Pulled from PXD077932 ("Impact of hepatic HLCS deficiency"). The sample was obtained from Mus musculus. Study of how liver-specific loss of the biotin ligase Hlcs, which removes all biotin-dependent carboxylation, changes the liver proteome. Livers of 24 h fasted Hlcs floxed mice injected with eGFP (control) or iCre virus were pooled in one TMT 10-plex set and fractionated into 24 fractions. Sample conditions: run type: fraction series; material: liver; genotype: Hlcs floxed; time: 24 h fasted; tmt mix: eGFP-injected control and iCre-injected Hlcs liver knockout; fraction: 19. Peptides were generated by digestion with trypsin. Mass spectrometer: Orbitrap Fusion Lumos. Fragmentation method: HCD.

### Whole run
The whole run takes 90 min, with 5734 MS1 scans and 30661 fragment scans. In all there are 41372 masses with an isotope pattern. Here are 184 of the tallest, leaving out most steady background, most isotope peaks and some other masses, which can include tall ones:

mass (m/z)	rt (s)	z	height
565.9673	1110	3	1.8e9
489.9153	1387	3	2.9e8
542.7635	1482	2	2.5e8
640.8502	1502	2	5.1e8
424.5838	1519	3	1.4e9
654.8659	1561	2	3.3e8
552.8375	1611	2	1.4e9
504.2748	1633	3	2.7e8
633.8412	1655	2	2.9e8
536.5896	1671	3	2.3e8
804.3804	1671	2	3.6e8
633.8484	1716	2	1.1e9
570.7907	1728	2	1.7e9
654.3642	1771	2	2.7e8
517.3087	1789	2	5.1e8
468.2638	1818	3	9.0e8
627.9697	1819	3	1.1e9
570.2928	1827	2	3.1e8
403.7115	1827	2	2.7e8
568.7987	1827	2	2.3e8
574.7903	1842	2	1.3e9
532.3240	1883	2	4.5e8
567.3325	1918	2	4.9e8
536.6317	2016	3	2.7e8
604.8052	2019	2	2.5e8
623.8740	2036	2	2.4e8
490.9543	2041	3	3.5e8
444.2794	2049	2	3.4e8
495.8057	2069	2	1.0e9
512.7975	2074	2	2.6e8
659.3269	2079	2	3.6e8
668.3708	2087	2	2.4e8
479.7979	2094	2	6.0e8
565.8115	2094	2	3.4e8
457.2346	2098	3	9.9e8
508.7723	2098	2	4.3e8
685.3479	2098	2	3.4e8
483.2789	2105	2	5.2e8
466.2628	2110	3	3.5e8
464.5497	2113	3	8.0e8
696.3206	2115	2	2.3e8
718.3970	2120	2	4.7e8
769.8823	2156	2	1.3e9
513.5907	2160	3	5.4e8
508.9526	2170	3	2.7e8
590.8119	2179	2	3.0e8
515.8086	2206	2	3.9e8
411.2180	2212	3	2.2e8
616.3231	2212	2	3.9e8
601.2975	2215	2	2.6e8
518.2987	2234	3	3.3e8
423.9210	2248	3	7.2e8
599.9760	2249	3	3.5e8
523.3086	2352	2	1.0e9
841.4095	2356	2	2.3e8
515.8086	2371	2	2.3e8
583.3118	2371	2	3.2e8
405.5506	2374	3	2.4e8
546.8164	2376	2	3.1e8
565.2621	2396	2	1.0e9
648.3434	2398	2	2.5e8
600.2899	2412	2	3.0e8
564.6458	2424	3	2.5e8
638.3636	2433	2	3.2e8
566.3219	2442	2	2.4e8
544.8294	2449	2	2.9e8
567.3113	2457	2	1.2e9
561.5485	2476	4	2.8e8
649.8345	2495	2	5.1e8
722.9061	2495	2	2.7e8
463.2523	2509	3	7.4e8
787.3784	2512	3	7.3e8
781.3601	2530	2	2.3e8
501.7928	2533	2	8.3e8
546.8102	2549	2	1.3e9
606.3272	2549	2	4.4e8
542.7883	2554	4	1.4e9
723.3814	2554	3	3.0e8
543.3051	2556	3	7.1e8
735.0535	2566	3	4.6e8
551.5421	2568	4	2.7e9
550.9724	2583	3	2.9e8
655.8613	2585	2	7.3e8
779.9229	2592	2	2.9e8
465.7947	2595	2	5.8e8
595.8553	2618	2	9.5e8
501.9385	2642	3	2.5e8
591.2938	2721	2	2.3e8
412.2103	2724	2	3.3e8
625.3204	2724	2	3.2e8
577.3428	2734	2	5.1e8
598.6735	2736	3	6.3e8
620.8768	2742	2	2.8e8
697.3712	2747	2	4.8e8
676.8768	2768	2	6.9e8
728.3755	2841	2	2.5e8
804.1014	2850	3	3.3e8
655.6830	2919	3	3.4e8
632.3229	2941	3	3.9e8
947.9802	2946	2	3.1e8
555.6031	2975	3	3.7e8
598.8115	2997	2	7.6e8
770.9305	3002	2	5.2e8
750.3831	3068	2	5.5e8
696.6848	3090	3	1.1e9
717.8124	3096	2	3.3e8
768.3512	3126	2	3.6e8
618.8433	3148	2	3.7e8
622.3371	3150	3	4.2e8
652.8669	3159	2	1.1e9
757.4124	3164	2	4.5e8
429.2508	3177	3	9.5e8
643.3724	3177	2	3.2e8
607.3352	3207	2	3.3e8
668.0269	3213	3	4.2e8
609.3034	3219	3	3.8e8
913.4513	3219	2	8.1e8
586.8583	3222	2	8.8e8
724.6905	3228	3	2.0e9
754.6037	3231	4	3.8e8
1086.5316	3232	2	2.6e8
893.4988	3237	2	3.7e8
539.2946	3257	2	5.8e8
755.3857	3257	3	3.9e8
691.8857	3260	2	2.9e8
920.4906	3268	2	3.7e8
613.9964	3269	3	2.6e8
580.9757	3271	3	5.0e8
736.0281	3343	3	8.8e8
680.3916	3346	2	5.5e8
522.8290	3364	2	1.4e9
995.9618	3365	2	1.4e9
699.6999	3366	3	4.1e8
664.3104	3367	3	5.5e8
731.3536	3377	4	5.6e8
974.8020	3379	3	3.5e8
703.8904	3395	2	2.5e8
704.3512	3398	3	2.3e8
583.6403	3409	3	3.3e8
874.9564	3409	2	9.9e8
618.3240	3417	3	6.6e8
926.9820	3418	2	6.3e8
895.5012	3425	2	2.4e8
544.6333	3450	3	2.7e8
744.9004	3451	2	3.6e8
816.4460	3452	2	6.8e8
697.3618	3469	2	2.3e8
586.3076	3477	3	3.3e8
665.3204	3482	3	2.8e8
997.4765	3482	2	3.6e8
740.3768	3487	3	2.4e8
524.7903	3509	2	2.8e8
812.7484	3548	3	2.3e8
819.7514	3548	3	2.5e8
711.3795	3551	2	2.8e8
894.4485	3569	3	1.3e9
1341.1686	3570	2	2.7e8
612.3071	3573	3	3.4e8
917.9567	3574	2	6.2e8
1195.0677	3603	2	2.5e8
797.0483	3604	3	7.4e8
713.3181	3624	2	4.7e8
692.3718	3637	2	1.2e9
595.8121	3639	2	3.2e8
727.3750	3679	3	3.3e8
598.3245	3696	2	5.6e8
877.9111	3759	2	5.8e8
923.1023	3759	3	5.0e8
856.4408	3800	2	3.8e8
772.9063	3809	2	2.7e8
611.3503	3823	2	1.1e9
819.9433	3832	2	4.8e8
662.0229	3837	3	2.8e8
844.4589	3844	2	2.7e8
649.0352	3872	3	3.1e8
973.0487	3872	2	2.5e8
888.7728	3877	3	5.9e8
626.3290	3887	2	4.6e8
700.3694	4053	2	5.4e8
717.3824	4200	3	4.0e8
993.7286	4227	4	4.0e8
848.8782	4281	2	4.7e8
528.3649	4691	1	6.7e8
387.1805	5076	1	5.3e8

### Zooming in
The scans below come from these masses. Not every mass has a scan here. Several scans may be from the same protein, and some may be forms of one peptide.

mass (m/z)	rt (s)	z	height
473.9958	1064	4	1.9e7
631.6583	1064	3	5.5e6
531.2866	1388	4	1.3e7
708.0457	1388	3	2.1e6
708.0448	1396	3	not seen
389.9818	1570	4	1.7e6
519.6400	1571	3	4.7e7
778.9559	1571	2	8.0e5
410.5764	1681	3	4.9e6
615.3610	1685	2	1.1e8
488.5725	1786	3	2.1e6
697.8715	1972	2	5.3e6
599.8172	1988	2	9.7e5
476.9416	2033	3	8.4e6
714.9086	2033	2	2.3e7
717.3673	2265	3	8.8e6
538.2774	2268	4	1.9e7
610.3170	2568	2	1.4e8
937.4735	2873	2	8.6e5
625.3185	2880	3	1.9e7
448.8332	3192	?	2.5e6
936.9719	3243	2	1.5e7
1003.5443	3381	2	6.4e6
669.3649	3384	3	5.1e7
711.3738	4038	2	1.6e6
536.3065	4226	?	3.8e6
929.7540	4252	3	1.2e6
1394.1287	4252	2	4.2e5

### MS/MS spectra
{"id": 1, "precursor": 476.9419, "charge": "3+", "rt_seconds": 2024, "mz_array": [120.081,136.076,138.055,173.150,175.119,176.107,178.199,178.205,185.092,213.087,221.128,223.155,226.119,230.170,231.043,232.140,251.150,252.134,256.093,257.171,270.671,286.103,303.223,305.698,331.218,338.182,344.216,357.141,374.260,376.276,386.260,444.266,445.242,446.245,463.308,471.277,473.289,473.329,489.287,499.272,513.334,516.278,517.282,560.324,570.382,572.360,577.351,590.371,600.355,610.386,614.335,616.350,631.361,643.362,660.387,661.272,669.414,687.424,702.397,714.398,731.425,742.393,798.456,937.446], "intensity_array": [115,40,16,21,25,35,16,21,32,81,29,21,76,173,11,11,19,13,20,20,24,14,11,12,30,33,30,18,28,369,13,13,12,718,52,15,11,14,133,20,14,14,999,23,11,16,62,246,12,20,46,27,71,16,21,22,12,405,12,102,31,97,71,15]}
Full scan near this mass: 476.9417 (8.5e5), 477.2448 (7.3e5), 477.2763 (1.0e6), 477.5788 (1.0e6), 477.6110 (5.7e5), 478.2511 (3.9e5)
Possible sequences: {"(+229.16)-TDAPQPDVK(+229.16)": "confident, 99%"}
Matched peaks: b3 (517.282), b2 (446.245), y4 (687.424), y1 (376.276), y3 (590.371), whole tag (230.170), a3 (489.287), a5 (714.398), b5 (742.393), int(PD) (213.087), int(PQ) (226.119), y5-NH3 (798.456), b4 (614.335), int(PD-CO) (185.092), y4++ (344.216), b1 (331.218), b3-H2O (499.272), y3-H2O (572.360), b7-NH3 (937.446), y4-H2O (669.414), a1 (303.223)

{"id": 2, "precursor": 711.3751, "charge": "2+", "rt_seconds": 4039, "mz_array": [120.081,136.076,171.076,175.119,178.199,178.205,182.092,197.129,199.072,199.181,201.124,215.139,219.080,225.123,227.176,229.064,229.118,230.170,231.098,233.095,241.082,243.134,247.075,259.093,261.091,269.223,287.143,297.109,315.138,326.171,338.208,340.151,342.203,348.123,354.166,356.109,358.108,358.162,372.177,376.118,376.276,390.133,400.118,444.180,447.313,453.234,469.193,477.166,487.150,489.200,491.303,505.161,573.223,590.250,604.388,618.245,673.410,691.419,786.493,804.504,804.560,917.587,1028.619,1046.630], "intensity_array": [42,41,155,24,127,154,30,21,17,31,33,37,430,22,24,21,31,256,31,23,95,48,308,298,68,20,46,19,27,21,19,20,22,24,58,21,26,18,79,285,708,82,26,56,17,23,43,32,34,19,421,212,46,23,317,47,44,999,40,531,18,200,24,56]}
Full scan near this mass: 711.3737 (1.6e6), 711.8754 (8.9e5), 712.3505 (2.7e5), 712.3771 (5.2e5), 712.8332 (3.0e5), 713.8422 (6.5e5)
Possible sequences: {"DMEELLSLDK(+229.16)": "confident, 99%"}
Matched peaks: y4 (691.419), y1 (376.276), y5 (804.504), a2 (219.080), y2 (491.303), y3 (604.388), b2 (247.075), int(EE) (259.093), b3 (376.118), whole tag (230.170), b4 (505.161), y6 (917.587), int(EE-H2O) (241.082), int(MEE) (390.133), int(EEL) (372.177), int(ME) (261.091), int(EEL-H2O) (354.166), y7 (1046.630), int(EL) (243.134), b5 (618.245), y4-H2O (673.410), y5-H2O (786.493), int(EL-CO) (215.139), b4-H2O (487.150), int(LS) (201.124), a4 (477.166), int(EE-CO) (231.098), int(LD) (229.118), int(LL-CO) (199.181), b3-H2O (358.108), int(LL) (227.176), a3 (348.123), y7-H2O (1028.619), a5 (590.250), int(ME-CO) (233.095), int(EL-H2O) (225.123), b2-H2O (229.064)

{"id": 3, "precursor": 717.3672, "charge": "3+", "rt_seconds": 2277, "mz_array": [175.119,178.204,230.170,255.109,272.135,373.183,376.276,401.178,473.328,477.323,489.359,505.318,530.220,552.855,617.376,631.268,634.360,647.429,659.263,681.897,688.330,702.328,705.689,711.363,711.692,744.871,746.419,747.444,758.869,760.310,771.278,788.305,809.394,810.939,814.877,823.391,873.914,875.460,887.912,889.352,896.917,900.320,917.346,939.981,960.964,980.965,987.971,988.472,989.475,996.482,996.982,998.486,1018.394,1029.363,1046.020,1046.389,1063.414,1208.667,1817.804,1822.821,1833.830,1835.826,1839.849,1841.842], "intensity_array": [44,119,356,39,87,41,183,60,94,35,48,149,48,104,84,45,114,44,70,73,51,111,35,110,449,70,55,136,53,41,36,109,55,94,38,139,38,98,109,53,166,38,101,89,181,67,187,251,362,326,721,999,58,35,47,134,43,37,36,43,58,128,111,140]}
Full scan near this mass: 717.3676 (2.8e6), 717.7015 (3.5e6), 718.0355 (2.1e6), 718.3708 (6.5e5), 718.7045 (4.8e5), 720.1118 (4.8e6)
Possible sequences: {"RDEEEEEEK(+229.16)LEEK(+229.16)": "confident, 99%"}
Matched peaks: parent-NH3+++ (711.692), whole tag (230.170), y1 (376.276), y2 (505.318), b11++ (823.391), y4 (747.444), b8 (1046.389), y3 (634.360), b9++ (702.328), parent-H2O+++ (711.363), b6 (788.305), b12++ (887.912), y5++ (552.855), b7 (917.346), y10++ (875.460), y9++ (810.939), y11++ (939.981), b2 (272.135), y6++ (617.376), y7++ (681.897), b5 (659.263), b3 (401.178), a8 (1018.394), y8++ (746.419), a7 (889.352), b10++ (758.869), b4 (530.220), a5 (631.268), a3 (373.183), a6 (760.310), b2-NH3 (255.109), b11-NH3++ (814.877), b7-NH3 (900.320), b6-NH3 (771.278), b8-NH3 (1029.363)

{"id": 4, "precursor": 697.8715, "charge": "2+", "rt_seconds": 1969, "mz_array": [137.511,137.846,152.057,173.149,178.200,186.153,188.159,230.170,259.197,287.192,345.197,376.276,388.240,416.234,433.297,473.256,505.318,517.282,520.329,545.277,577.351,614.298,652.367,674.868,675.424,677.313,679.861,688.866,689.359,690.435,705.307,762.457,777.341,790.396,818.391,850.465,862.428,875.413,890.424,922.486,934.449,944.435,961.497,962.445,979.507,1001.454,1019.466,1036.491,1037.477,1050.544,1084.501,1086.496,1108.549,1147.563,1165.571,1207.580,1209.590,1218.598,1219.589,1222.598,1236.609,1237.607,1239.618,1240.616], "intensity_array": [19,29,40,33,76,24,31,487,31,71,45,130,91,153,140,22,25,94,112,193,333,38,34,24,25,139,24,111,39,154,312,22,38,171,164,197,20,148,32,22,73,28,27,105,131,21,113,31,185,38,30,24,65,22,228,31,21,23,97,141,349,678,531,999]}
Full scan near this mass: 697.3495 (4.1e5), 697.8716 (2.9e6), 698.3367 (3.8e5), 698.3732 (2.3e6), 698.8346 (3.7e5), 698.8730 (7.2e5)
Possible sequences: {"(+229.16)-GEEC(+57.02)LGSGK(+229.16)": "confident, 99%"}
Matched peaks: whole tag (230.170), y4 (577.351), b4 (705.307), y6 (850.465), b3 (545.277), a5 (790.396), b5 (818.391), y5 (690.435), b2 (416.234), b6 (875.413), y2 (433.297), a4 (677.313), y7 (979.507), y1 (376.276), b8 (1019.466), y3 (520.329), parent-H2O++ (688.866), b7 (962.445), a3 (517.282), a2 (388.240), a7 (934.449), b1 (287.192), y8 (1108.549), parent-NH3++ (689.359), a1 (259.197), b7-H2O (944.435), y7-H2O (961.497), b8-H2O (1001.454)

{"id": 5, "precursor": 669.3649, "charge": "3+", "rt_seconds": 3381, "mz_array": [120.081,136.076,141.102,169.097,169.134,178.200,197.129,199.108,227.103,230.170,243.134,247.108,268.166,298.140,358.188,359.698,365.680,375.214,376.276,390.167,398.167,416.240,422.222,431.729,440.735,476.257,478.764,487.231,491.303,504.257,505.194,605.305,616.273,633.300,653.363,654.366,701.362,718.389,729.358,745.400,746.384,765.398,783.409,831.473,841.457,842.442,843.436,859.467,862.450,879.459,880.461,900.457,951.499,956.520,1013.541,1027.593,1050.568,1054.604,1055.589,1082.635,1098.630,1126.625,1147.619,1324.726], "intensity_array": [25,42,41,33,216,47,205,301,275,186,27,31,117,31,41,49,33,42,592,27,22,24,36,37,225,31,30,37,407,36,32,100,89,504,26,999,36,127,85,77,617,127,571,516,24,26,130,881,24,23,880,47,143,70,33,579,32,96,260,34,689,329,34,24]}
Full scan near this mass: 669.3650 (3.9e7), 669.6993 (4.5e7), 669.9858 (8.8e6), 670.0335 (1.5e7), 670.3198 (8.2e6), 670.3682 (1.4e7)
Possible sequences: {"FAREEIIPVAPEYDK(+229.16)": "confident, 99%"}
Matched peaks: y3 (654.366), b7 (859.467), y5 (880.461), a10 (1098.630), b6 (746.384), y1 (376.276), a9 (1027.593), y4 (783.409), a7 (831.473), b5 (633.300), y2 (491.303), b10 (1126.625), int(PE-CO) (199.108), int(PE) (227.103), b9 (1055.589), y5++ (440.735), int(PV-CO) (169.134), int(PV) (197.129), whole tag (230.170), y6 (951.499), y4-H2O (765.398), a6 (718.389), int(PVA) (268.166), a5 (605.305), b5-NH3 (616.273), b6-NH3 (729.358), b8 (956.520), imm. Y (136.076), b3 (375.214), b3-NH3 (358.188), int(AP-CO) (141.102), b4-NH3 (487.231), y5-H2O++ (431.729), b4 (504.257), y8 (1147.619), int(AP) (169.097), int(PEYD) (505.194), y7 (1050.568), int(APE) (298.140), y6++ (476.257), b8++ (478.764), int(PEY) (390.167), int(EI) (243.134), b7-NH3 (842.442), imm. F (120.081), y5-H2O (862.450), b7-H2O (841.457)

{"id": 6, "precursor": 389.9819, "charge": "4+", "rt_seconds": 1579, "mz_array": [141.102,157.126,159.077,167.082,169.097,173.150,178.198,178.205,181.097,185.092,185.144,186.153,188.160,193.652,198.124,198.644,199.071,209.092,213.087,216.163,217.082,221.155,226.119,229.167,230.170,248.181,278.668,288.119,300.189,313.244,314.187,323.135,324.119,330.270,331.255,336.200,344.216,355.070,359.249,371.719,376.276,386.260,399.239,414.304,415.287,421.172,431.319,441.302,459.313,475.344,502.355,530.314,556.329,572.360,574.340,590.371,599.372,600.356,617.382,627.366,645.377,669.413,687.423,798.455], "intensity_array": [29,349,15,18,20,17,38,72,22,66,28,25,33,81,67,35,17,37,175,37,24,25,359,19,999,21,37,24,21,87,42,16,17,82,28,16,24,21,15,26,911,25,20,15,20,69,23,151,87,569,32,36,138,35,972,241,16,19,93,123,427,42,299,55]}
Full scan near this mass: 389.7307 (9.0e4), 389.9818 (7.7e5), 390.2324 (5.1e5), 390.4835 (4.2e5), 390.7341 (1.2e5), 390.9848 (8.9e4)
Compared with scan 1, the neutral mass is about 128.09 Da heavier. Shared peaks include scan 1's y1, y3, y4 and y4++. Moved by the same mass: that scan's b1 to 459.313 (b2 here), b2 to 574.340 (b3 here), b3 to 645.377 (b4 here).
Possible sequences: {"K(+229.16)TDAPQPDVK(+229.16)": "leaning, 65%", "(+229.16)-KTDAPQPDVK(+229.16)": "doubtful, 30%"}
The fragments leave the site open.
Matched peaks, assuming the first: whole tag (230.170), b3 (574.340), y1 (376.276), y2 (475.344), b4 (645.377), int(PQ) (226.119), y4 (687.423), y3 (590.371), int(PD) (213.087), b2-H2O (441.302), b3-H2O (556.329), b4-H2O (627.366), a4 (617.382), b2 (459.313), a1 (330.270), int(PQ-CO) (198.124), int(PD-CO) (185.092), y5-NH3 (798.455), y4-H2O (669.413), b4-H2O++ (314.187), b3-H2O++ (278.668), y3-H2O (572.360), int(AP-CO) (141.102), b5++ (371.719), b2-H2O++ (221.155), y4++ (344.216), int(TD) (217.082), int(TDA) (288.119), a2 (431.319), y5-H2O++ (399.239), int(AP) (169.097), int(TD-H2O) (199.071), y1-NH3 (359.249)

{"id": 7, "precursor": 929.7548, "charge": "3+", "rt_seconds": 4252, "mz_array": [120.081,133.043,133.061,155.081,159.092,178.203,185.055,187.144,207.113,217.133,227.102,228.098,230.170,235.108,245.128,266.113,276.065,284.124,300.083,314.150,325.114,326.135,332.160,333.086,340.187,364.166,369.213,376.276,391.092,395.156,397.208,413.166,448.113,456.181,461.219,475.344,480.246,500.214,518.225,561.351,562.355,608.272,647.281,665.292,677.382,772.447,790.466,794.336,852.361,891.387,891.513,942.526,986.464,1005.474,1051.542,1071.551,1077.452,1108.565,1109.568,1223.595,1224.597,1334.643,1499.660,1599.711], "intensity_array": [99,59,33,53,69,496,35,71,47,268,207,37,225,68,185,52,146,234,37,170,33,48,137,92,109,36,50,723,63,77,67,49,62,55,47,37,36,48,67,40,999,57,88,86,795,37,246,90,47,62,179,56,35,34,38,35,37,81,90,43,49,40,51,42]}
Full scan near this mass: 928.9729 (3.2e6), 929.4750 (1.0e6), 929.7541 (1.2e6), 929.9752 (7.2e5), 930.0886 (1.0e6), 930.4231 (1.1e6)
Possible sequences: {"ADPFSFEGPEIVDC(+57.02)DGC(+57.02)TIDWK(+229.16)": "confident, 99%"}
Matched peaks: y2 (562.355), y3 (677.382), y1 (376.276), int(PF-CO) (217.133), y4 (790.466), b3 (284.124), whole tag (230.170), int(PE) (227.102), int(PF) (245.128), y5 (891.513), int(PFS-H2O) (314.150), int(DC(+57.02)) (276.065), int(PFS) (332.160), int(PEI) (340.187), imm. F (120.081), int(C(+57.02)DG) (333.086), y7 13C (1109.568), b7 (794.336), b6-H2O (647.281), b6 (665.292), y7 (1108.565), imm. W (159.092), int(FS) (235.108), int(GPEI) (397.208), b5 (518.225), int(DC(+57.02)D) (391.092), int(DC(+57.02)DG) (448.113), imm. C(cam) (133.043), int(PFSFE) (608.272), int(GP) (155.081), b3-H2O (266.113), int(EGPE) (413.166), y8 13C (1224.597), b5-H2O (500.214), int(FS-CO) (207.113), y8 (1223.595), y6 (1051.542), b10 (1077.452)

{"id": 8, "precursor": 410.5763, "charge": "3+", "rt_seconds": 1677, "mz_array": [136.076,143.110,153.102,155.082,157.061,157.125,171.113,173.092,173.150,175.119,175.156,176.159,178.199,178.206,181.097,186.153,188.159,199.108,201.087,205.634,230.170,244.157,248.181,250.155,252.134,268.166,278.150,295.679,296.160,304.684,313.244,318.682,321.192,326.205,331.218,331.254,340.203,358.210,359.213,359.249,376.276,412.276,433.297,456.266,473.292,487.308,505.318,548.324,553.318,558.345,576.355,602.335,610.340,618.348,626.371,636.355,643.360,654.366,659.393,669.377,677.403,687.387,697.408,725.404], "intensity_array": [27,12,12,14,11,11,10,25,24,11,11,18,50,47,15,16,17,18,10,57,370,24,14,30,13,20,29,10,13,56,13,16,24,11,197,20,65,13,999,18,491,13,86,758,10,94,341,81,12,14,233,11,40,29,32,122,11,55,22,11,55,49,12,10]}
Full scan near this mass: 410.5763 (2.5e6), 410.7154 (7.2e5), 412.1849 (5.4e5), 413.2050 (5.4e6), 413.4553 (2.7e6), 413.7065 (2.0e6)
Possible sequences: {"(+229.16)-EPPTAEK(+229.16)": "confident, 99%"}
Matched peaks: b1 (359.213), b2 (456.266), y1 (376.276), whole tag (230.170), y2 (505.318), y3 (576.355), a1 (331.218), b4-H2O (636.355), y2-H2O (487.308), b4 (654.366), y4 (677.403), a4 (626.371), int(PPT-H2O) (278.150), int(TA) (173.092), y2-H2O++ (244.157), y4-H2O (659.393), y1-NH3 (359.249), int(PT) (199.108), int(PT-H2O) (181.097), int(TA-H2O) (155.082), y3-H2O (558.345), int(PPT) (296.160), a5 (697.408), b3 (553.318), int(PT-CO) (171.113), b5 (725.404), int(AE) (201.087)

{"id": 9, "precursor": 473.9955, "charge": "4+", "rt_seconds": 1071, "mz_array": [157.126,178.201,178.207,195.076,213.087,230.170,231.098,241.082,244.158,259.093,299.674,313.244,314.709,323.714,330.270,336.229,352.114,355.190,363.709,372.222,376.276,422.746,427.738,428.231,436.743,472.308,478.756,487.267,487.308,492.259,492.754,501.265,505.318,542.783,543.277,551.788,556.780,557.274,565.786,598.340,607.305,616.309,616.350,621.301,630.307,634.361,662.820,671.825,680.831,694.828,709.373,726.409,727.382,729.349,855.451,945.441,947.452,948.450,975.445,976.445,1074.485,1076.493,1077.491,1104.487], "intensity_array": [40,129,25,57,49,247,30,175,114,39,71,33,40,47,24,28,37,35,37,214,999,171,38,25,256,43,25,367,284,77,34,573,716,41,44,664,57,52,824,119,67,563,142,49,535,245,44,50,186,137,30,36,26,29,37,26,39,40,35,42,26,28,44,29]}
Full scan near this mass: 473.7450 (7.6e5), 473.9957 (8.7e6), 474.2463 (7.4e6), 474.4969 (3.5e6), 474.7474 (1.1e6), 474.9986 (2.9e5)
Possible sequences: {"NK(+229.16)RDEEEEEEK(+229.16)": "confident, 99%"}
Matched peaks: y1 (376.276), b7++ (565.786), y2 (505.318), b6++ (501.265), b8++ (630.307), y2-H2O (487.308), b5++ (436.743), whole tag (230.170), y3 (634.361), b4++ (372.222), int(EE-H2O) (241.082), y3-H2O (616.350), b9++ (694.828), y2-H2O++ (244.158), b6-H2O++ (492.259), b7-H2O++ (556.780), b7-NH3++ (557.274), b8-H2O++ (621.301), b2 (472.308), b3++ (314.709), int(EE) (259.093), b5-H2O++ (427.738), b4-NH3++ (363.709), b5-NH3 (855.451), b4-NH3 (726.409), b6-NH3++ (492.754), int(EE-CO) (231.098), b5-NH3++ (428.231)

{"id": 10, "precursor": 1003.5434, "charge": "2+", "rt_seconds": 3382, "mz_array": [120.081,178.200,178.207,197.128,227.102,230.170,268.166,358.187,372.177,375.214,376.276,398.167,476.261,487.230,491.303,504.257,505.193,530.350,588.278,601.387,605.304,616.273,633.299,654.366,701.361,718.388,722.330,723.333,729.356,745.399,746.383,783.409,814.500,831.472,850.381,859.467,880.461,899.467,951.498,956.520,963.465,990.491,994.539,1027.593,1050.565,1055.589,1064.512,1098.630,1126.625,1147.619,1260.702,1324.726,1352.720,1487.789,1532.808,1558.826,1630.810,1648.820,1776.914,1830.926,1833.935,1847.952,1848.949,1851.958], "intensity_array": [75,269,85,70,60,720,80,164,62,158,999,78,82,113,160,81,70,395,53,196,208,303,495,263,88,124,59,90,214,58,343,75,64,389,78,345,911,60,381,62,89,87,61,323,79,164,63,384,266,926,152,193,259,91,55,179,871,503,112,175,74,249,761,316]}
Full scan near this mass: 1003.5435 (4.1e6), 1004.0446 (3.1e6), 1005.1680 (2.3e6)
The same neutral mass as scan 5, at another charge and at about the same time. Shared peaks include that scan's y1, y2, y3, y4, y5, y6, y7 and y8.
Possible sequences: {"FAREEIIPVAPEYDK(+229.16)": "confident, 99%"}
Matched peaks: y1 (376.276), y8 (1147.619), y5 (880.461), b14 (1630.810), whole tag (230.170), b5 (633.299), a7 (831.472), a10 (1098.630), y6 (951.498), b7 (859.467), b6 (746.383), a9 (1027.593), b5-NH3 (616.273), b10 (1126.625), y3 (654.366), b12 (1352.720), b6-NH3 (729.356), a5 (605.304), a12 (1324.726), b3-NH3 (358.187), b9 (1055.589), y2 (491.303), b3 (375.214), y9 (1260.702), a6 (718.388), b4-NH3 (487.230), a4 (476.261), b4 (504.257), int(PVA) (268.166), y7 (1050.565), imm. F (120.081), y4 (783.409), int(PEYD) (505.193), int(PV) (197.128), int(EEI) (372.177), b8 (956.520), parent-H2O++ (994.539), int(PE) (227.102)

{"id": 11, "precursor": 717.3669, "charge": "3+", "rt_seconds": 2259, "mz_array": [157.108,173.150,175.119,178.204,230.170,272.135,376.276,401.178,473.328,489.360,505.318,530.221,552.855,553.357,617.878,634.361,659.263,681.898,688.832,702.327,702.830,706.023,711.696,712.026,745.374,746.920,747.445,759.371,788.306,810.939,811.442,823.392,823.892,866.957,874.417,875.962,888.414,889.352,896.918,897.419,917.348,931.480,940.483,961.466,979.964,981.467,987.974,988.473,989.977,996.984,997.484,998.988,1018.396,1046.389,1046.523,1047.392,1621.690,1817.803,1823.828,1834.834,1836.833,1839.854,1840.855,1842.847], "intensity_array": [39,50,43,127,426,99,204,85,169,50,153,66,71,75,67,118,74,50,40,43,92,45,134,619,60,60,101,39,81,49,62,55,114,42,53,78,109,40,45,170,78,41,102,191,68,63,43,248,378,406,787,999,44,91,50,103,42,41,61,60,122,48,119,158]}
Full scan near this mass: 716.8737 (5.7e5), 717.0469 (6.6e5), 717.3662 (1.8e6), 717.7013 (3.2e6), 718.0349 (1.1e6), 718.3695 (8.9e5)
The same precursor as scan 3 and at about the same time. The peaks in common include that scan's b11++, y1, y2, y3, y4, y5++, y7++ and y9++.
Possible sequences: {"RDEEEEEEK(+229.16)LEEK(+229.16)": "confident, 99%"}
Matched peaks: whole tag (230.170), y1 (376.276), y2 (505.318), parent-NH3+++ (711.696), y3 (634.361), b8 13C (1047.392), y4 (747.445), b2 (272.135), b8 (1046.389), b3 (401.178), b6 (788.306), b7 (917.348), y5++ 13C (553.357), b5 (659.263), y5++ (552.855), b4 (530.221), y9++ 13C (811.442), b11++ (823.392), y7++ (681.898), y9++ (810.939), a8 (1018.396), b9++ (702.327), y10-NH3++ (866.957), a7 (889.352)

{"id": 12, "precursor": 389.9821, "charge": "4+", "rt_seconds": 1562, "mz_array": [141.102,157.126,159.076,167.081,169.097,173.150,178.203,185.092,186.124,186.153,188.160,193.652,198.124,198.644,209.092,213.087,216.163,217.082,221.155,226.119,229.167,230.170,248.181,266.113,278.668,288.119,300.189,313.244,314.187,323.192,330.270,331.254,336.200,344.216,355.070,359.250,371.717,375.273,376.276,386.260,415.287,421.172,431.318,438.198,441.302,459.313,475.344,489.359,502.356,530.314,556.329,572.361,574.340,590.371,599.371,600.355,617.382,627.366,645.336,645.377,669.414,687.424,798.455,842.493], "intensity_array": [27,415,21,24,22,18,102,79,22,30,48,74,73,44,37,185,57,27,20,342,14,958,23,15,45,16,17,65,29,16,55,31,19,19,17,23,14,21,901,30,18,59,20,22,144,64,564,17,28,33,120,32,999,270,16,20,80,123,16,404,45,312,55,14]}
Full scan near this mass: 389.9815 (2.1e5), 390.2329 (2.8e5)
Against scan 1, this peptide measures about 128.10 Da heavier. Recurring here: that scan's y1, y3, y4 and y4++. Moved by the same mass: scan 1's b1 to 459.313 (b2 here), b2 to 574.340 (b3 here), b3 to 645.377 (b4 here).
Possible sequences: {"K(+229.16)TDAPQPDVK(+229.16)": "leaning, 65%", "(+229.16)-KTDAPQPDVK(+229.16)": "doubtful, 35%"}
The fragments leave the site open.
Matched peaks, assuming the first: b3 (574.340), whole tag (230.170), y1 (376.276), y2 (475.344), b4 (645.377), int(PQ) (226.119), y4 (687.424), y3 (590.371), int(PD) (213.087), b2-H2O (441.302), b4-H2O (627.366), b3-H2O (556.329), a4 (617.382), int(PD-CO) (185.092), int(PQ-CO) (198.124), b2 (459.313), a1 (330.270), y5-NH3 (798.455), y4-H2O (669.414), b3-H2O++ (278.668), y3-H2O (572.361), b4-H2O++ (314.187), int(AP-CO) (141.102), int(TD) (217.082), y1-NH3 (359.250), int(PQPD) (438.198), int(AP) (169.097), b2-H2O++ (221.155), a2 (431.318), y4++ (344.216), int(TDA) (288.119), b4++ (323.192), b5++ (371.717)

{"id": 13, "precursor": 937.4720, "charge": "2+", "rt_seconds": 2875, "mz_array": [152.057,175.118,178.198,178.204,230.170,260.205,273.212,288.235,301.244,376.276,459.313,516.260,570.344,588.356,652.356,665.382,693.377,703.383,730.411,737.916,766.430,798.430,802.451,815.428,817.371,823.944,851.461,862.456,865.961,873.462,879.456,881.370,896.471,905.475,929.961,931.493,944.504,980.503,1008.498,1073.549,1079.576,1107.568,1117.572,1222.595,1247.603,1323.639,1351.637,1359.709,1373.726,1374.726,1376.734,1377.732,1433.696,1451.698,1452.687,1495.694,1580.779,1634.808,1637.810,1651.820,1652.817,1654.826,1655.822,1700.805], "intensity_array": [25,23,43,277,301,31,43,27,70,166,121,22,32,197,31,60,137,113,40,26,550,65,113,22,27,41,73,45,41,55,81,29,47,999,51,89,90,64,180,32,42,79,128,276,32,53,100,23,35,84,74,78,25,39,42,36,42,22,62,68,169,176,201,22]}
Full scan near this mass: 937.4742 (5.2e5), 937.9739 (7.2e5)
Possible sequences: {"YDGK(+229.16)WEVDEM(+15.99)K(+229.16)": "confident, 99%"}
Matched peaks: parent-CH4SO++ (905.475), y9-CH4SO++ (766.430), whole tag (230.170), b8 (1222.595), y3-CH4SO (588.356), b6 (1008.498), y1 (376.276), b4 (693.377), y7-CH4SO (1117.572), y2-CH4SO (459.313), y4-CH4SO (703.383), y5-CH4SO (802.451), b9 (1351.637), y6-CH4SO (931.493), b5 (879.456), b7 (1107.568), a5 (851.461), y9++ (798.430), a6 (980.503), a4 (665.382), a9 (1323.639), a7 (1079.576), y3 (652.356)

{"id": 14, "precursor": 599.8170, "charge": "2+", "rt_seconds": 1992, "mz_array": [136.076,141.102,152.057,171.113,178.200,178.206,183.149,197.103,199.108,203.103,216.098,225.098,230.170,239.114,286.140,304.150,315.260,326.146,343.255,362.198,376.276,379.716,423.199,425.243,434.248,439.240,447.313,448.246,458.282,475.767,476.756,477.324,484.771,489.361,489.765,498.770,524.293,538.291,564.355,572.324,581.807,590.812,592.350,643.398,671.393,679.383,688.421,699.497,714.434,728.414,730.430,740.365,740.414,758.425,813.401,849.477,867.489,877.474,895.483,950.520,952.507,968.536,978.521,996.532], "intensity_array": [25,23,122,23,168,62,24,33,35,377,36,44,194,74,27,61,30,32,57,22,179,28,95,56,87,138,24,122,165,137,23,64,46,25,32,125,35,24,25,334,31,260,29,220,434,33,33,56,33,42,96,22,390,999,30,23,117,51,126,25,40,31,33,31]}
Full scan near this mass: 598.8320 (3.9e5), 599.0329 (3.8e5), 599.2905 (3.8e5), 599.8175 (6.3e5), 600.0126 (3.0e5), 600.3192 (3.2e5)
Possible sequences: {"(+229.16)-LDNVSHTPS": "confident, 99%"}
Matched peaks: b5 (758.425), b4 (671.393), b5-H2O (740.414), y2 (203.103), b3 (572.324), parent-H2O++ (590.812), a4 (643.398), whole tag (230.170), b2 (458.282), b6-H2O++ (439.240), b6 (895.483), b7++ (498.770), b6++ (448.246), a6 (867.489), a5 (730.430), y4-H2O (423.199), int(HT) (239.114), y3 (304.150), b1 (343.255), b6-H2O (877.474), int(SH) (225.098), int(TP) (199.108), int(SH-CO) (197.103), b7-H2O (978.521), b7-H2O++ (489.765), int(SHT) (326.146), a7 (968.536), b7 (996.532), a1 (315.260), y3-H2O (286.140), b8-H2O++ (538.291), int(TP-CO) (171.113)

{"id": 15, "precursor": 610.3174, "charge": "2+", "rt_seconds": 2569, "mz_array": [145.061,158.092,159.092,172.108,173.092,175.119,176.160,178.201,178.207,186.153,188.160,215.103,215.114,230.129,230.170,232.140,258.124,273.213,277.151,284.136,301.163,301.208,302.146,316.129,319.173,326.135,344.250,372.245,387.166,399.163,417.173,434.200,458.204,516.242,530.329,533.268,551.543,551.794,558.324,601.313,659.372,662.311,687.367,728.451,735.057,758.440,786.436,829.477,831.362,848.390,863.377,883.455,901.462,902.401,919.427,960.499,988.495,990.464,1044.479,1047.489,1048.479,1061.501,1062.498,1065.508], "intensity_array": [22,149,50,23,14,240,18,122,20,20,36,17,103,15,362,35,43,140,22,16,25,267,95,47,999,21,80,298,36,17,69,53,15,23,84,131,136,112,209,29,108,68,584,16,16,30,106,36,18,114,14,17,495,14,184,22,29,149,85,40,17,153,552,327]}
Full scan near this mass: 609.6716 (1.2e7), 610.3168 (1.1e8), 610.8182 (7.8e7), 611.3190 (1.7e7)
Possible sequences: {"(+229.16)-AAWEVDSGR": "confident, 99%"}
Matched peaks: y3 (319.173), b4 (687.367), b6 (901.462), whole tag (230.170), b2 (372.245), b1 (301.208), y1 (175.119), b3 (558.324), y8 (919.427), y1-NH3 (158.092), a1 (273.213), y5 (533.268), y7 (848.390), a4 (659.372), b5 (786.436), y2-NH3 (215.114), y3-NH3 (302.146), a3 (530.329), a2 (344.250), y4-NH3 (417.173), y6 (662.311), y4 (434.200), imm. W (159.092), int(WE) (316.129), int(AW) (258.124), int(AWE) (387.166), y2 (232.140), a5 (758.440), b7 (988.495), parent-H2O++ (601.313), y3-H2O (301.163), y5-NH3 (516.242), int(SG) (145.061), a7 (960.499), y7-NH3 (831.362), b6-H2O (883.455), int(VD) (215.103), int(AW-CO) (230.129), y8-NH3 (902.401)

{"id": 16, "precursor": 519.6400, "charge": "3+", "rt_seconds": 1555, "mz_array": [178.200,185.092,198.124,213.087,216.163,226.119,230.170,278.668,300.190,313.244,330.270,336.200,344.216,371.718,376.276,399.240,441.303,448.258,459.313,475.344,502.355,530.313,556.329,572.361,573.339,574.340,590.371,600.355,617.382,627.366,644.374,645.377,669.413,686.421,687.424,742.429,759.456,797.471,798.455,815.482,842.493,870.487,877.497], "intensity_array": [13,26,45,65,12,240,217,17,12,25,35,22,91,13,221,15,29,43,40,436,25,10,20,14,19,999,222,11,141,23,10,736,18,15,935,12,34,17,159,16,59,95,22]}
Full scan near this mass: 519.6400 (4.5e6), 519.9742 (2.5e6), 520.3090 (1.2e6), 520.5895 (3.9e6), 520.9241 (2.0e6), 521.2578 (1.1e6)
Compared with scan 1, the neutral mass is about 128.09 Da heavier. Shared peaks include scan 1's y1, y3, y4 and y4++. Moved by the same mass: that scan's b1 to 459.313 (b2 here), b2 to 574.340 (b3 here), b3 to 645.377 (b4 here), b4 to 742.429 (b5 here), b5 to 870.487 (b6 here).
Possible sequences: {"K(+229.16)TDAPQPDVK(+229.16)": "fairly confident, 85%", "(+229.16)-KTDAPQPDVK(+229.16)": "doubtful, 10%"}
The fragments leave the site open.
Matched peaks, assuming the first: b3 (574.340), y4 (687.424), b4 (645.377), y2 (475.344), int(PQ) (226.119), y3 (590.371), y1 (376.276), whole tag (230.170), y5-NH3 (798.455), a4 (617.382), b6 (870.487), y4++ (344.216), int(PD) (213.087), a6 (842.493), int(PQ-CO) (198.124), y6-NH3++ (448.258), b2 (459.313), a1 (330.270), b2-H2O (441.303), int(PD-CO) (185.092), b4-H2O (627.366), b3-H2O (556.329), y3-NH3 (573.339), y4-H2O (669.413), b3-H2O++ (278.668), y5-H2O (797.471), y5 (815.482), y5-H2O++ (399.240), y3-H2O (572.361), b5++ (371.718), b5 (742.429)

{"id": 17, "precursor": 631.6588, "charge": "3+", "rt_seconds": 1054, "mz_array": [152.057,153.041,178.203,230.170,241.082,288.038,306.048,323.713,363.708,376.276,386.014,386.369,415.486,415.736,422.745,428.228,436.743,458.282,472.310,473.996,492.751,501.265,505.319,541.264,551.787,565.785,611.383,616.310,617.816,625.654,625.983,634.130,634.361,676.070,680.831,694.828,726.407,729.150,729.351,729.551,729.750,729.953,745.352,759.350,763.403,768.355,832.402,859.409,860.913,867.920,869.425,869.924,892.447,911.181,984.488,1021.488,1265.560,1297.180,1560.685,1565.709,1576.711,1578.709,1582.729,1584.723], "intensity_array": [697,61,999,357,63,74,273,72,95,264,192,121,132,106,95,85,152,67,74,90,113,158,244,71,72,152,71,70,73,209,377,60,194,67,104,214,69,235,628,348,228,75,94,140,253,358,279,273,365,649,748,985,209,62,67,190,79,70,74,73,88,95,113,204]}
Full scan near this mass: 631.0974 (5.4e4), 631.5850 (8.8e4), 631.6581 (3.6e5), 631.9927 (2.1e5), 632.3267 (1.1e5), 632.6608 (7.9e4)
Same neutral mass as scan 9, in a different charge state and at about the same time. Shared peaks include that scan's b2, b5++, b6++, b7++, b9++, y1, y2 and y3.
Possible sequences: {"NK(+229.16)RDEEEEEEK(+229.16)": "confident, 99%"}
Matched peaks: parent-NH3+++ (625.983), whole tag (230.170), y1 (376.276), y4 (763.403), y2 (505.319), b9++ (694.828), parent-H2O+++ (625.654), y5 (892.447), y3 (634.361), y6 (1021.488), b6++ (501.265), b7++ (565.785), b5++ (436.743), b10++ (759.350), b6-NH3++ (492.751), b4-NH3++ (363.708), b5-NH3++ (428.228), y8 (1265.560), b2 (472.310), b3-NH3 (611.383), b4-NH3 (726.407), b6-NH3 (984.488)

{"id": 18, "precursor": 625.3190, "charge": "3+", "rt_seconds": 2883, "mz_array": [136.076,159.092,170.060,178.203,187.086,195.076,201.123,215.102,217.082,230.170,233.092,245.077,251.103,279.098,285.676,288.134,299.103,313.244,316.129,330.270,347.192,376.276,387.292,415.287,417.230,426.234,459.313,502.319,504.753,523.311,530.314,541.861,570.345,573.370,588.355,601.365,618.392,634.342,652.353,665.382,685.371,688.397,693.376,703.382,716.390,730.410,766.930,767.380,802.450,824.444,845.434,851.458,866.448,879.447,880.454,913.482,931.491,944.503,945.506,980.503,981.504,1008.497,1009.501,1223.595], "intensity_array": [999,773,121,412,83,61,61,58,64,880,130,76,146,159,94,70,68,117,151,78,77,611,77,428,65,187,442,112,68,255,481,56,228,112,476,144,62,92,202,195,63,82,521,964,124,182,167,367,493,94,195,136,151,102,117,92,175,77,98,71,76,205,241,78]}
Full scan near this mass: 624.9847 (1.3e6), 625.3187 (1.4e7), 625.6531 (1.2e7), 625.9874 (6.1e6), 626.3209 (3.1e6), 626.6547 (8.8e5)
The same neutral mass as scan 13, in a different charge state and at about the same time. The peaks in common include scan 13's b4, b5, b6, y1 and y3.
Possible sequences: {"YDGK(+229.16)WEVDEM(+15.99)K(+229.16)": "confident, 99%"}
Matched peaks: imm. Y (136.076), y4-CH4SO (703.382), whole tag (230.170), imm. W (159.092), y1 (376.276), b4 (693.376), y5-CH4SO (802.450), int(DGK(+229.16)) (530.314), y3-CH4SO (588.355), y2-CH4SO (459.313), y4 (767.380), y2 (523.311), b6 13C (1009.501), b6 (1008.497), y3 (652.353), a4 (665.382), int(GK(+229.16)WE) (730.410), y6-CH4SO (931.491), b2 (279.098), y5 (866.448), a2 (251.103), int(GK(+229.16)W) (601.365), a5 (851.458), int(DGK(+229.16)W) (716.390), b5 (879.447), y3-H2O (634.342), b4++ (347.192), a6 13C (981.504), a6 (980.503), b6++ (504.753)

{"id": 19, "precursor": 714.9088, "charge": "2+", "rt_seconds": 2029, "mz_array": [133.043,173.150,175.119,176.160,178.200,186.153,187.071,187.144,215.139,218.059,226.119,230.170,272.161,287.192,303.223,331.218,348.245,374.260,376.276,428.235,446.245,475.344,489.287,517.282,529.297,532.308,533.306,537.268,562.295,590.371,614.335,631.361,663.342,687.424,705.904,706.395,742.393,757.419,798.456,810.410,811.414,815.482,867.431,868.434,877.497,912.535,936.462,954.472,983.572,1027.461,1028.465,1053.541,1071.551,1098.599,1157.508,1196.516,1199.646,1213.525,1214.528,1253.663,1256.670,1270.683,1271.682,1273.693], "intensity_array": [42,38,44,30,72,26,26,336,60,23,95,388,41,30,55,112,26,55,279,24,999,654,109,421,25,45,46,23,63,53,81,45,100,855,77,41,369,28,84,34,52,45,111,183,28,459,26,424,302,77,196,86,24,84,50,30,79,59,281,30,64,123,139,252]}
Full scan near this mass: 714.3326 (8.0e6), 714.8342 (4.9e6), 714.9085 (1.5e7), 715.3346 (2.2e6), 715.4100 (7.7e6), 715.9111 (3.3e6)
Same neutral mass as scan 1, at another charge and at about the same time. Shared peaks include scan 1's b1, b2, b3, b4, b5, y1, y3 and y4.
Possible sequences: {"(+229.16)-TDAPQPDVK(+229.16)": "confident, 99%"}
Matched peaks: b2 (446.245), y4 (687.424), y2 (475.344), y6 (912.535), b7 (954.472), b3 (517.282), whole tag (230.170), b5 (742.393), y7 (983.572), y1 (376.276), b1 (331.218), a3 (489.287), int(PQ) (226.119), b8 (1053.541), y8 (1098.599), y5-NH3 (798.456), b4 (614.335), parent-H2O++ (705.904), a1 (303.223), y3 (590.371), y5 (815.482), parent-NH3++ (706.395), b7-H2O (936.462), int(DA) (187.071), b2-H2O (428.235), int(PQPDV) (537.268)

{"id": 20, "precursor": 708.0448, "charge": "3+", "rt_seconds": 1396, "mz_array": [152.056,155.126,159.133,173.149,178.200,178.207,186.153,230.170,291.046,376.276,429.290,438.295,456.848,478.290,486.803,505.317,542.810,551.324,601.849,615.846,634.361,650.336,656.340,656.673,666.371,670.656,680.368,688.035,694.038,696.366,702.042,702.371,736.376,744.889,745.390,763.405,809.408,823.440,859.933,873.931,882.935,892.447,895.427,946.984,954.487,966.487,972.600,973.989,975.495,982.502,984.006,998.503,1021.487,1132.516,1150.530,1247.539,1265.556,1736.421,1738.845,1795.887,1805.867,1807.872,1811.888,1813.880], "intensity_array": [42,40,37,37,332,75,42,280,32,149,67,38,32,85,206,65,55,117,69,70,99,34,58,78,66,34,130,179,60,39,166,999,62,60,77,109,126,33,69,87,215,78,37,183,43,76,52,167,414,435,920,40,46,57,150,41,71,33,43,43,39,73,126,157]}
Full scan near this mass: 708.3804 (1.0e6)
Compared with scan 17, this peptide measures about 229.16 Da heavier. Shared peaks include that scan's y1, y2, y3, y4, y5, y6 and y8. Shifted by that mass, divided by the ion's charge: that scan's b5++ to 551.324, b6++ to 615.846, b7++ to 680.368, b9++ to 809.408, b10++ to 873.931.
Possible sequences: {"(+229.16)-NK(+229.16)RDEEEEEEK(+229.16)": "confident, 99%"}
Matched peaks: parent-NH3+++ (702.371), whole tag (230.170), b4++ (486.803), parent-H2O+++ (702.042), y7 (1150.530), y1 (376.276), b7++ (680.368), b9++ (809.408), b5++ (551.324), y4 (763.405), y3 (634.361), b10++ (873.931), b4-NH3++ (478.290), y5 (892.447), y4-H2O (745.390), y8 (1265.556), b6++ (615.846), b3++ (429.290), y2 (505.317), b8-NH3++ (736.376), b8++ (744.889), y7-H2O (1132.516), b5-NH3++ (542.810), b4 (972.600), y6 (1021.487), y8-H2O (1247.539)

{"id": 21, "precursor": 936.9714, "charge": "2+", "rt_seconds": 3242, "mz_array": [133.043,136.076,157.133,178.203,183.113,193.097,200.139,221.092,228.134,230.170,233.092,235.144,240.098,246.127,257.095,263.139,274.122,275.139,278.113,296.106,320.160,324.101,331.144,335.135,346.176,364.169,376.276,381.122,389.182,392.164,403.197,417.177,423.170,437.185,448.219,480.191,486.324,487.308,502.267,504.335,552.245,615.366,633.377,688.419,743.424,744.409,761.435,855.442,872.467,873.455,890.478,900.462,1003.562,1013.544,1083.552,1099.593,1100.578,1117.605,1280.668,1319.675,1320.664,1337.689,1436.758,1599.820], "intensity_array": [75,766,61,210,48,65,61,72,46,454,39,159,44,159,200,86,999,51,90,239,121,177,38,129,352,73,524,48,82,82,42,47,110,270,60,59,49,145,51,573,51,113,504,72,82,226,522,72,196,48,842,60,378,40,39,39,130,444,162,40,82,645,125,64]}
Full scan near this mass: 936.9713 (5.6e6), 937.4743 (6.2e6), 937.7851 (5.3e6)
Possible sequences: {"LC(+57.02)YVGYNIEQEQK(+229.16)": "confident, 99%"}
Matched peaks: b2 (274.122), y5 (890.478), imm. Y (136.076), y9 (1337.689), y2 (504.335), y1 (376.276), y4 (761.435), y3 (633.377), whole tag (230.170), y7 (1117.605), y6 (1003.562), b3 (437.185), int(C(+57.02)Y-CO) (296.106), y4-NH3 (744.409), y5-H2O (872.467), int(C(+57.02)Y) (324.101), y8 (1280.668), int(YV-CO) (235.144), a2 (246.127), y2-NH3 (487.308), y7-NH3 (1100.578), int(GYN) (335.135), y10 (1436.758), int(YVG) (320.160), y3-H2O (615.366), int(C(+57.02)YV) (423.170), int(YN) (278.113), int(YV) (263.139), y4-H2O (743.424), y9-NH3 (1320.664), imm. C(cam) (133.043), int(GY) (221.092), int(GY-CO) (193.097), y11 (1599.820), int(NI-CO) (200.139), int(GYNI) (448.219), int(C(+57.02)YVG) (480.191), y2-H2O (486.324), y5-NH3 (873.455), int(NI) (228.134), y9-H2O (1319.675), y7-H2O (1099.593)

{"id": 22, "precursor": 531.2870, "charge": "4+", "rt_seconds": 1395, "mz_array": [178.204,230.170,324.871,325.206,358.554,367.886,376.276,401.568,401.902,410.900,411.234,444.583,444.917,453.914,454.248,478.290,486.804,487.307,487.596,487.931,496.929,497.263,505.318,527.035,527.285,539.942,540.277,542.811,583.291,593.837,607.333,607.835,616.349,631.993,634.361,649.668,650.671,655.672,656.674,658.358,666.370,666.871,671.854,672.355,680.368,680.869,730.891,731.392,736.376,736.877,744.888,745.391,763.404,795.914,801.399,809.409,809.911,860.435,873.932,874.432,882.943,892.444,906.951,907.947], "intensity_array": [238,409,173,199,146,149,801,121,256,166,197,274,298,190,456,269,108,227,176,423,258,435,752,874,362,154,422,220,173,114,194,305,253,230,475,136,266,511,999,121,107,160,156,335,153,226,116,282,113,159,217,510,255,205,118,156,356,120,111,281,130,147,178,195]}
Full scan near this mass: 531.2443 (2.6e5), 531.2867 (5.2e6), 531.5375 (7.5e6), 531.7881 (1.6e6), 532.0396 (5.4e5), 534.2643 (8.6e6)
The same neutral mass as scan 20, in a different charge state and at about the same time. Recurring here: scan 20's b8++, b9++, b10++, y1, y2, y3, y4 and y5.
Possible sequences: {"(+229.16)-NK(+229.16)RDEEEEEEK(+229.16)": "confident, 99%"}
Matched peaks: parent-NH3++++ (527.035), y1 (376.276), y2 (505.318), y4-H2O (745.391), y3 (634.361), b8+++ 13C (497.263), whole tag (230.170), parent-NH3++++ 13C (527.285), y5-H2O (874.432), b4-NH3++ (478.290), b8+++ (496.929), y4 (763.404), y3-H2O (616.349), y2-H2O (487.307), b7++ 13C (680.869), b5-NH3++ (542.811), b8++ (744.888), b4+++ 13C (325.206), b6+++ 13C (411.234), b6-NH3++ (607.333), b7+++ (453.914), b4+++ (324.871), b6+++ (410.900), b8-NH3++ 13C (736.877), b9++ (809.409), b7-NH3++ (671.854), b9+++ (539.942), b7++ (680.368), b5+++ (367.886), y5 (892.444), b8-NH3++ (736.376), b10++ (873.932), b4++ (486.804)

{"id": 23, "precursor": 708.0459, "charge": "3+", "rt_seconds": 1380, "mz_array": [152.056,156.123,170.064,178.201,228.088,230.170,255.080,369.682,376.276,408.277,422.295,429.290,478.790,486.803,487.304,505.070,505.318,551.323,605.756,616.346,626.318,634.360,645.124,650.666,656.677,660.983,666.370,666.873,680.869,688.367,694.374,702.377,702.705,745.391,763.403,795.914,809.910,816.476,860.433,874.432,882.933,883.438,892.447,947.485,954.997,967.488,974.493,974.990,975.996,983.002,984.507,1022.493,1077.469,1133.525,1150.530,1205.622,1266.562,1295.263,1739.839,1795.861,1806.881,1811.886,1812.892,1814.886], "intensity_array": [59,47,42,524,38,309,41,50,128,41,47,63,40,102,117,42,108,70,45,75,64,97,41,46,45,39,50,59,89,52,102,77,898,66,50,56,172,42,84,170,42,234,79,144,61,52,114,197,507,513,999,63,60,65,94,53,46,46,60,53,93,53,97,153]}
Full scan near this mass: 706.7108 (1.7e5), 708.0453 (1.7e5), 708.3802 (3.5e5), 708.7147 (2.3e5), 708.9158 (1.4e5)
The same neutral mass as scan 22, at another charge and at about the same time. Shared peaks include that scan's b4++, y1, y2, y3, y4 and y5.
Possible sequences: {"(+229.16)-NK(+229.16)RDEEEEEEK(+229.16)": "confident, 99%"}
Matched peaks: whole tag (230.170), y5-H2O (874.432), y1 (376.276), y2-H2O (487.304), y2 (505.318), b4++ (486.803), y3 (634.360), y7 (1150.530), y5 (892.447), parent-NH3+++ (702.377), y3-H2O (616.346), b5++ (551.323), y4-H2O (745.391), b3++ (429.290), y4 (763.403)

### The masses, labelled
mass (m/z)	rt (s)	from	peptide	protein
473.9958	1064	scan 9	NK(+229.16)RDEEEEEEK(+229.16)	Canx
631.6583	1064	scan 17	NK(+229.16)RDEEEEEEK(+229.16)	Canx
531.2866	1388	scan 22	(+229.16)-NK(+229.16)RDEEEEEEK(+229.16)	Canx
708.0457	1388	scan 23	(+229.16)-NK(+229.16)RDEEEEEEK(+229.16)	Canx
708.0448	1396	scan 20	(+229.16)-NK(+229.16)RDEEEEEEK(+229.16)	Canx
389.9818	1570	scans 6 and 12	K(+229.16)TDAPQPDVK(+229.16) (site uncertain)	Canx
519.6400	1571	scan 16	K(+229.16)TDAPQPDVK(+229.16) (site uncertain)	Canx
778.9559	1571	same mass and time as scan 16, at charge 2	K(+229.16)TDAPQPDVK(+229.16) (site uncertain)	Canx
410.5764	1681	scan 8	(+229.16)-EPPTAEK(+229.16)	Lman1
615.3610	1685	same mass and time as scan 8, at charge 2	(+229.16)-EPPTAEK(+229.16)	Lman1
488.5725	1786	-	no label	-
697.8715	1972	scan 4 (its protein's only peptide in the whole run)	(+229.16)-GEEC(+57.02)LGSGK(+229.16)	Trmu (rests on one peptide)
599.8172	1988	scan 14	(+229.16)-LDNVSHTPS	Nap1l4
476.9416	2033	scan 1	(+229.16)-TDAPQPDVK(+229.16)	Canx
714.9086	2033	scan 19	(+229.16)-TDAPQPDVK(+229.16)	Canx
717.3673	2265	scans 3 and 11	RDEEEEEEK(+229.16)LEEK(+229.16)	Canx
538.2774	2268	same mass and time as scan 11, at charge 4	RDEEEEEEK(+229.16)LEEK(+229.16)	Canx
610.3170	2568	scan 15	(+229.16)-AAWEVDSGR	Acadm
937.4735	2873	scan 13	YDGK(+229.16)WEVDEM(+15.99)K(+229.16)	Canx
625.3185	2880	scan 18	YDGK(+229.16)WEVDEM(+15.99)K(+229.16)	Canx
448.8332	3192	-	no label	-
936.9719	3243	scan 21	LC(+57.02)YVGYNIEQEQK(+229.16)	Actr2
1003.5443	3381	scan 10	FAREEIIPVAPEYDK(+229.16)	Acadm
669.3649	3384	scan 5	FAREEIIPVAPEYDK(+229.16)	Acadm
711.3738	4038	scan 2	DMEELLSLDK(+229.16)	Akr1e2
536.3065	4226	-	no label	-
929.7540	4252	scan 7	ADPFSFEGPEIVDC(+57.02)DGC(+57.02)TIDWK(+229.16)	Nap1l4
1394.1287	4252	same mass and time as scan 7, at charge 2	ADPFSFEGPEIVDC(+57.02)DGC(+57.02)TIDWK(+229.16)	Nap1l4

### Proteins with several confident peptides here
- Scans 1, 3, 6, 9, 11, 12, 13, 16, 17, 18, 19, 20, 22 and 23: 5 peptides of Calnexin (Canx, P35564). These scans cover residues 101-111, 517-526 and 536-550 of its 591 residues.
- Scans 5, 10 and 15: 2 peptides of Medium-chain specific acyl-CoA dehydrogenase, mitochondrial (Acadm, P45952). These scans cover residues 55-69 and 340-348 of its 421 residues.
- Scans 7 and 14: 2 peptides of Nucleosome assembly protein 1-like 4 (Nap1l4, Q78ZA7). These scans cover residues 45-53 and 234-255 of its 375 residues.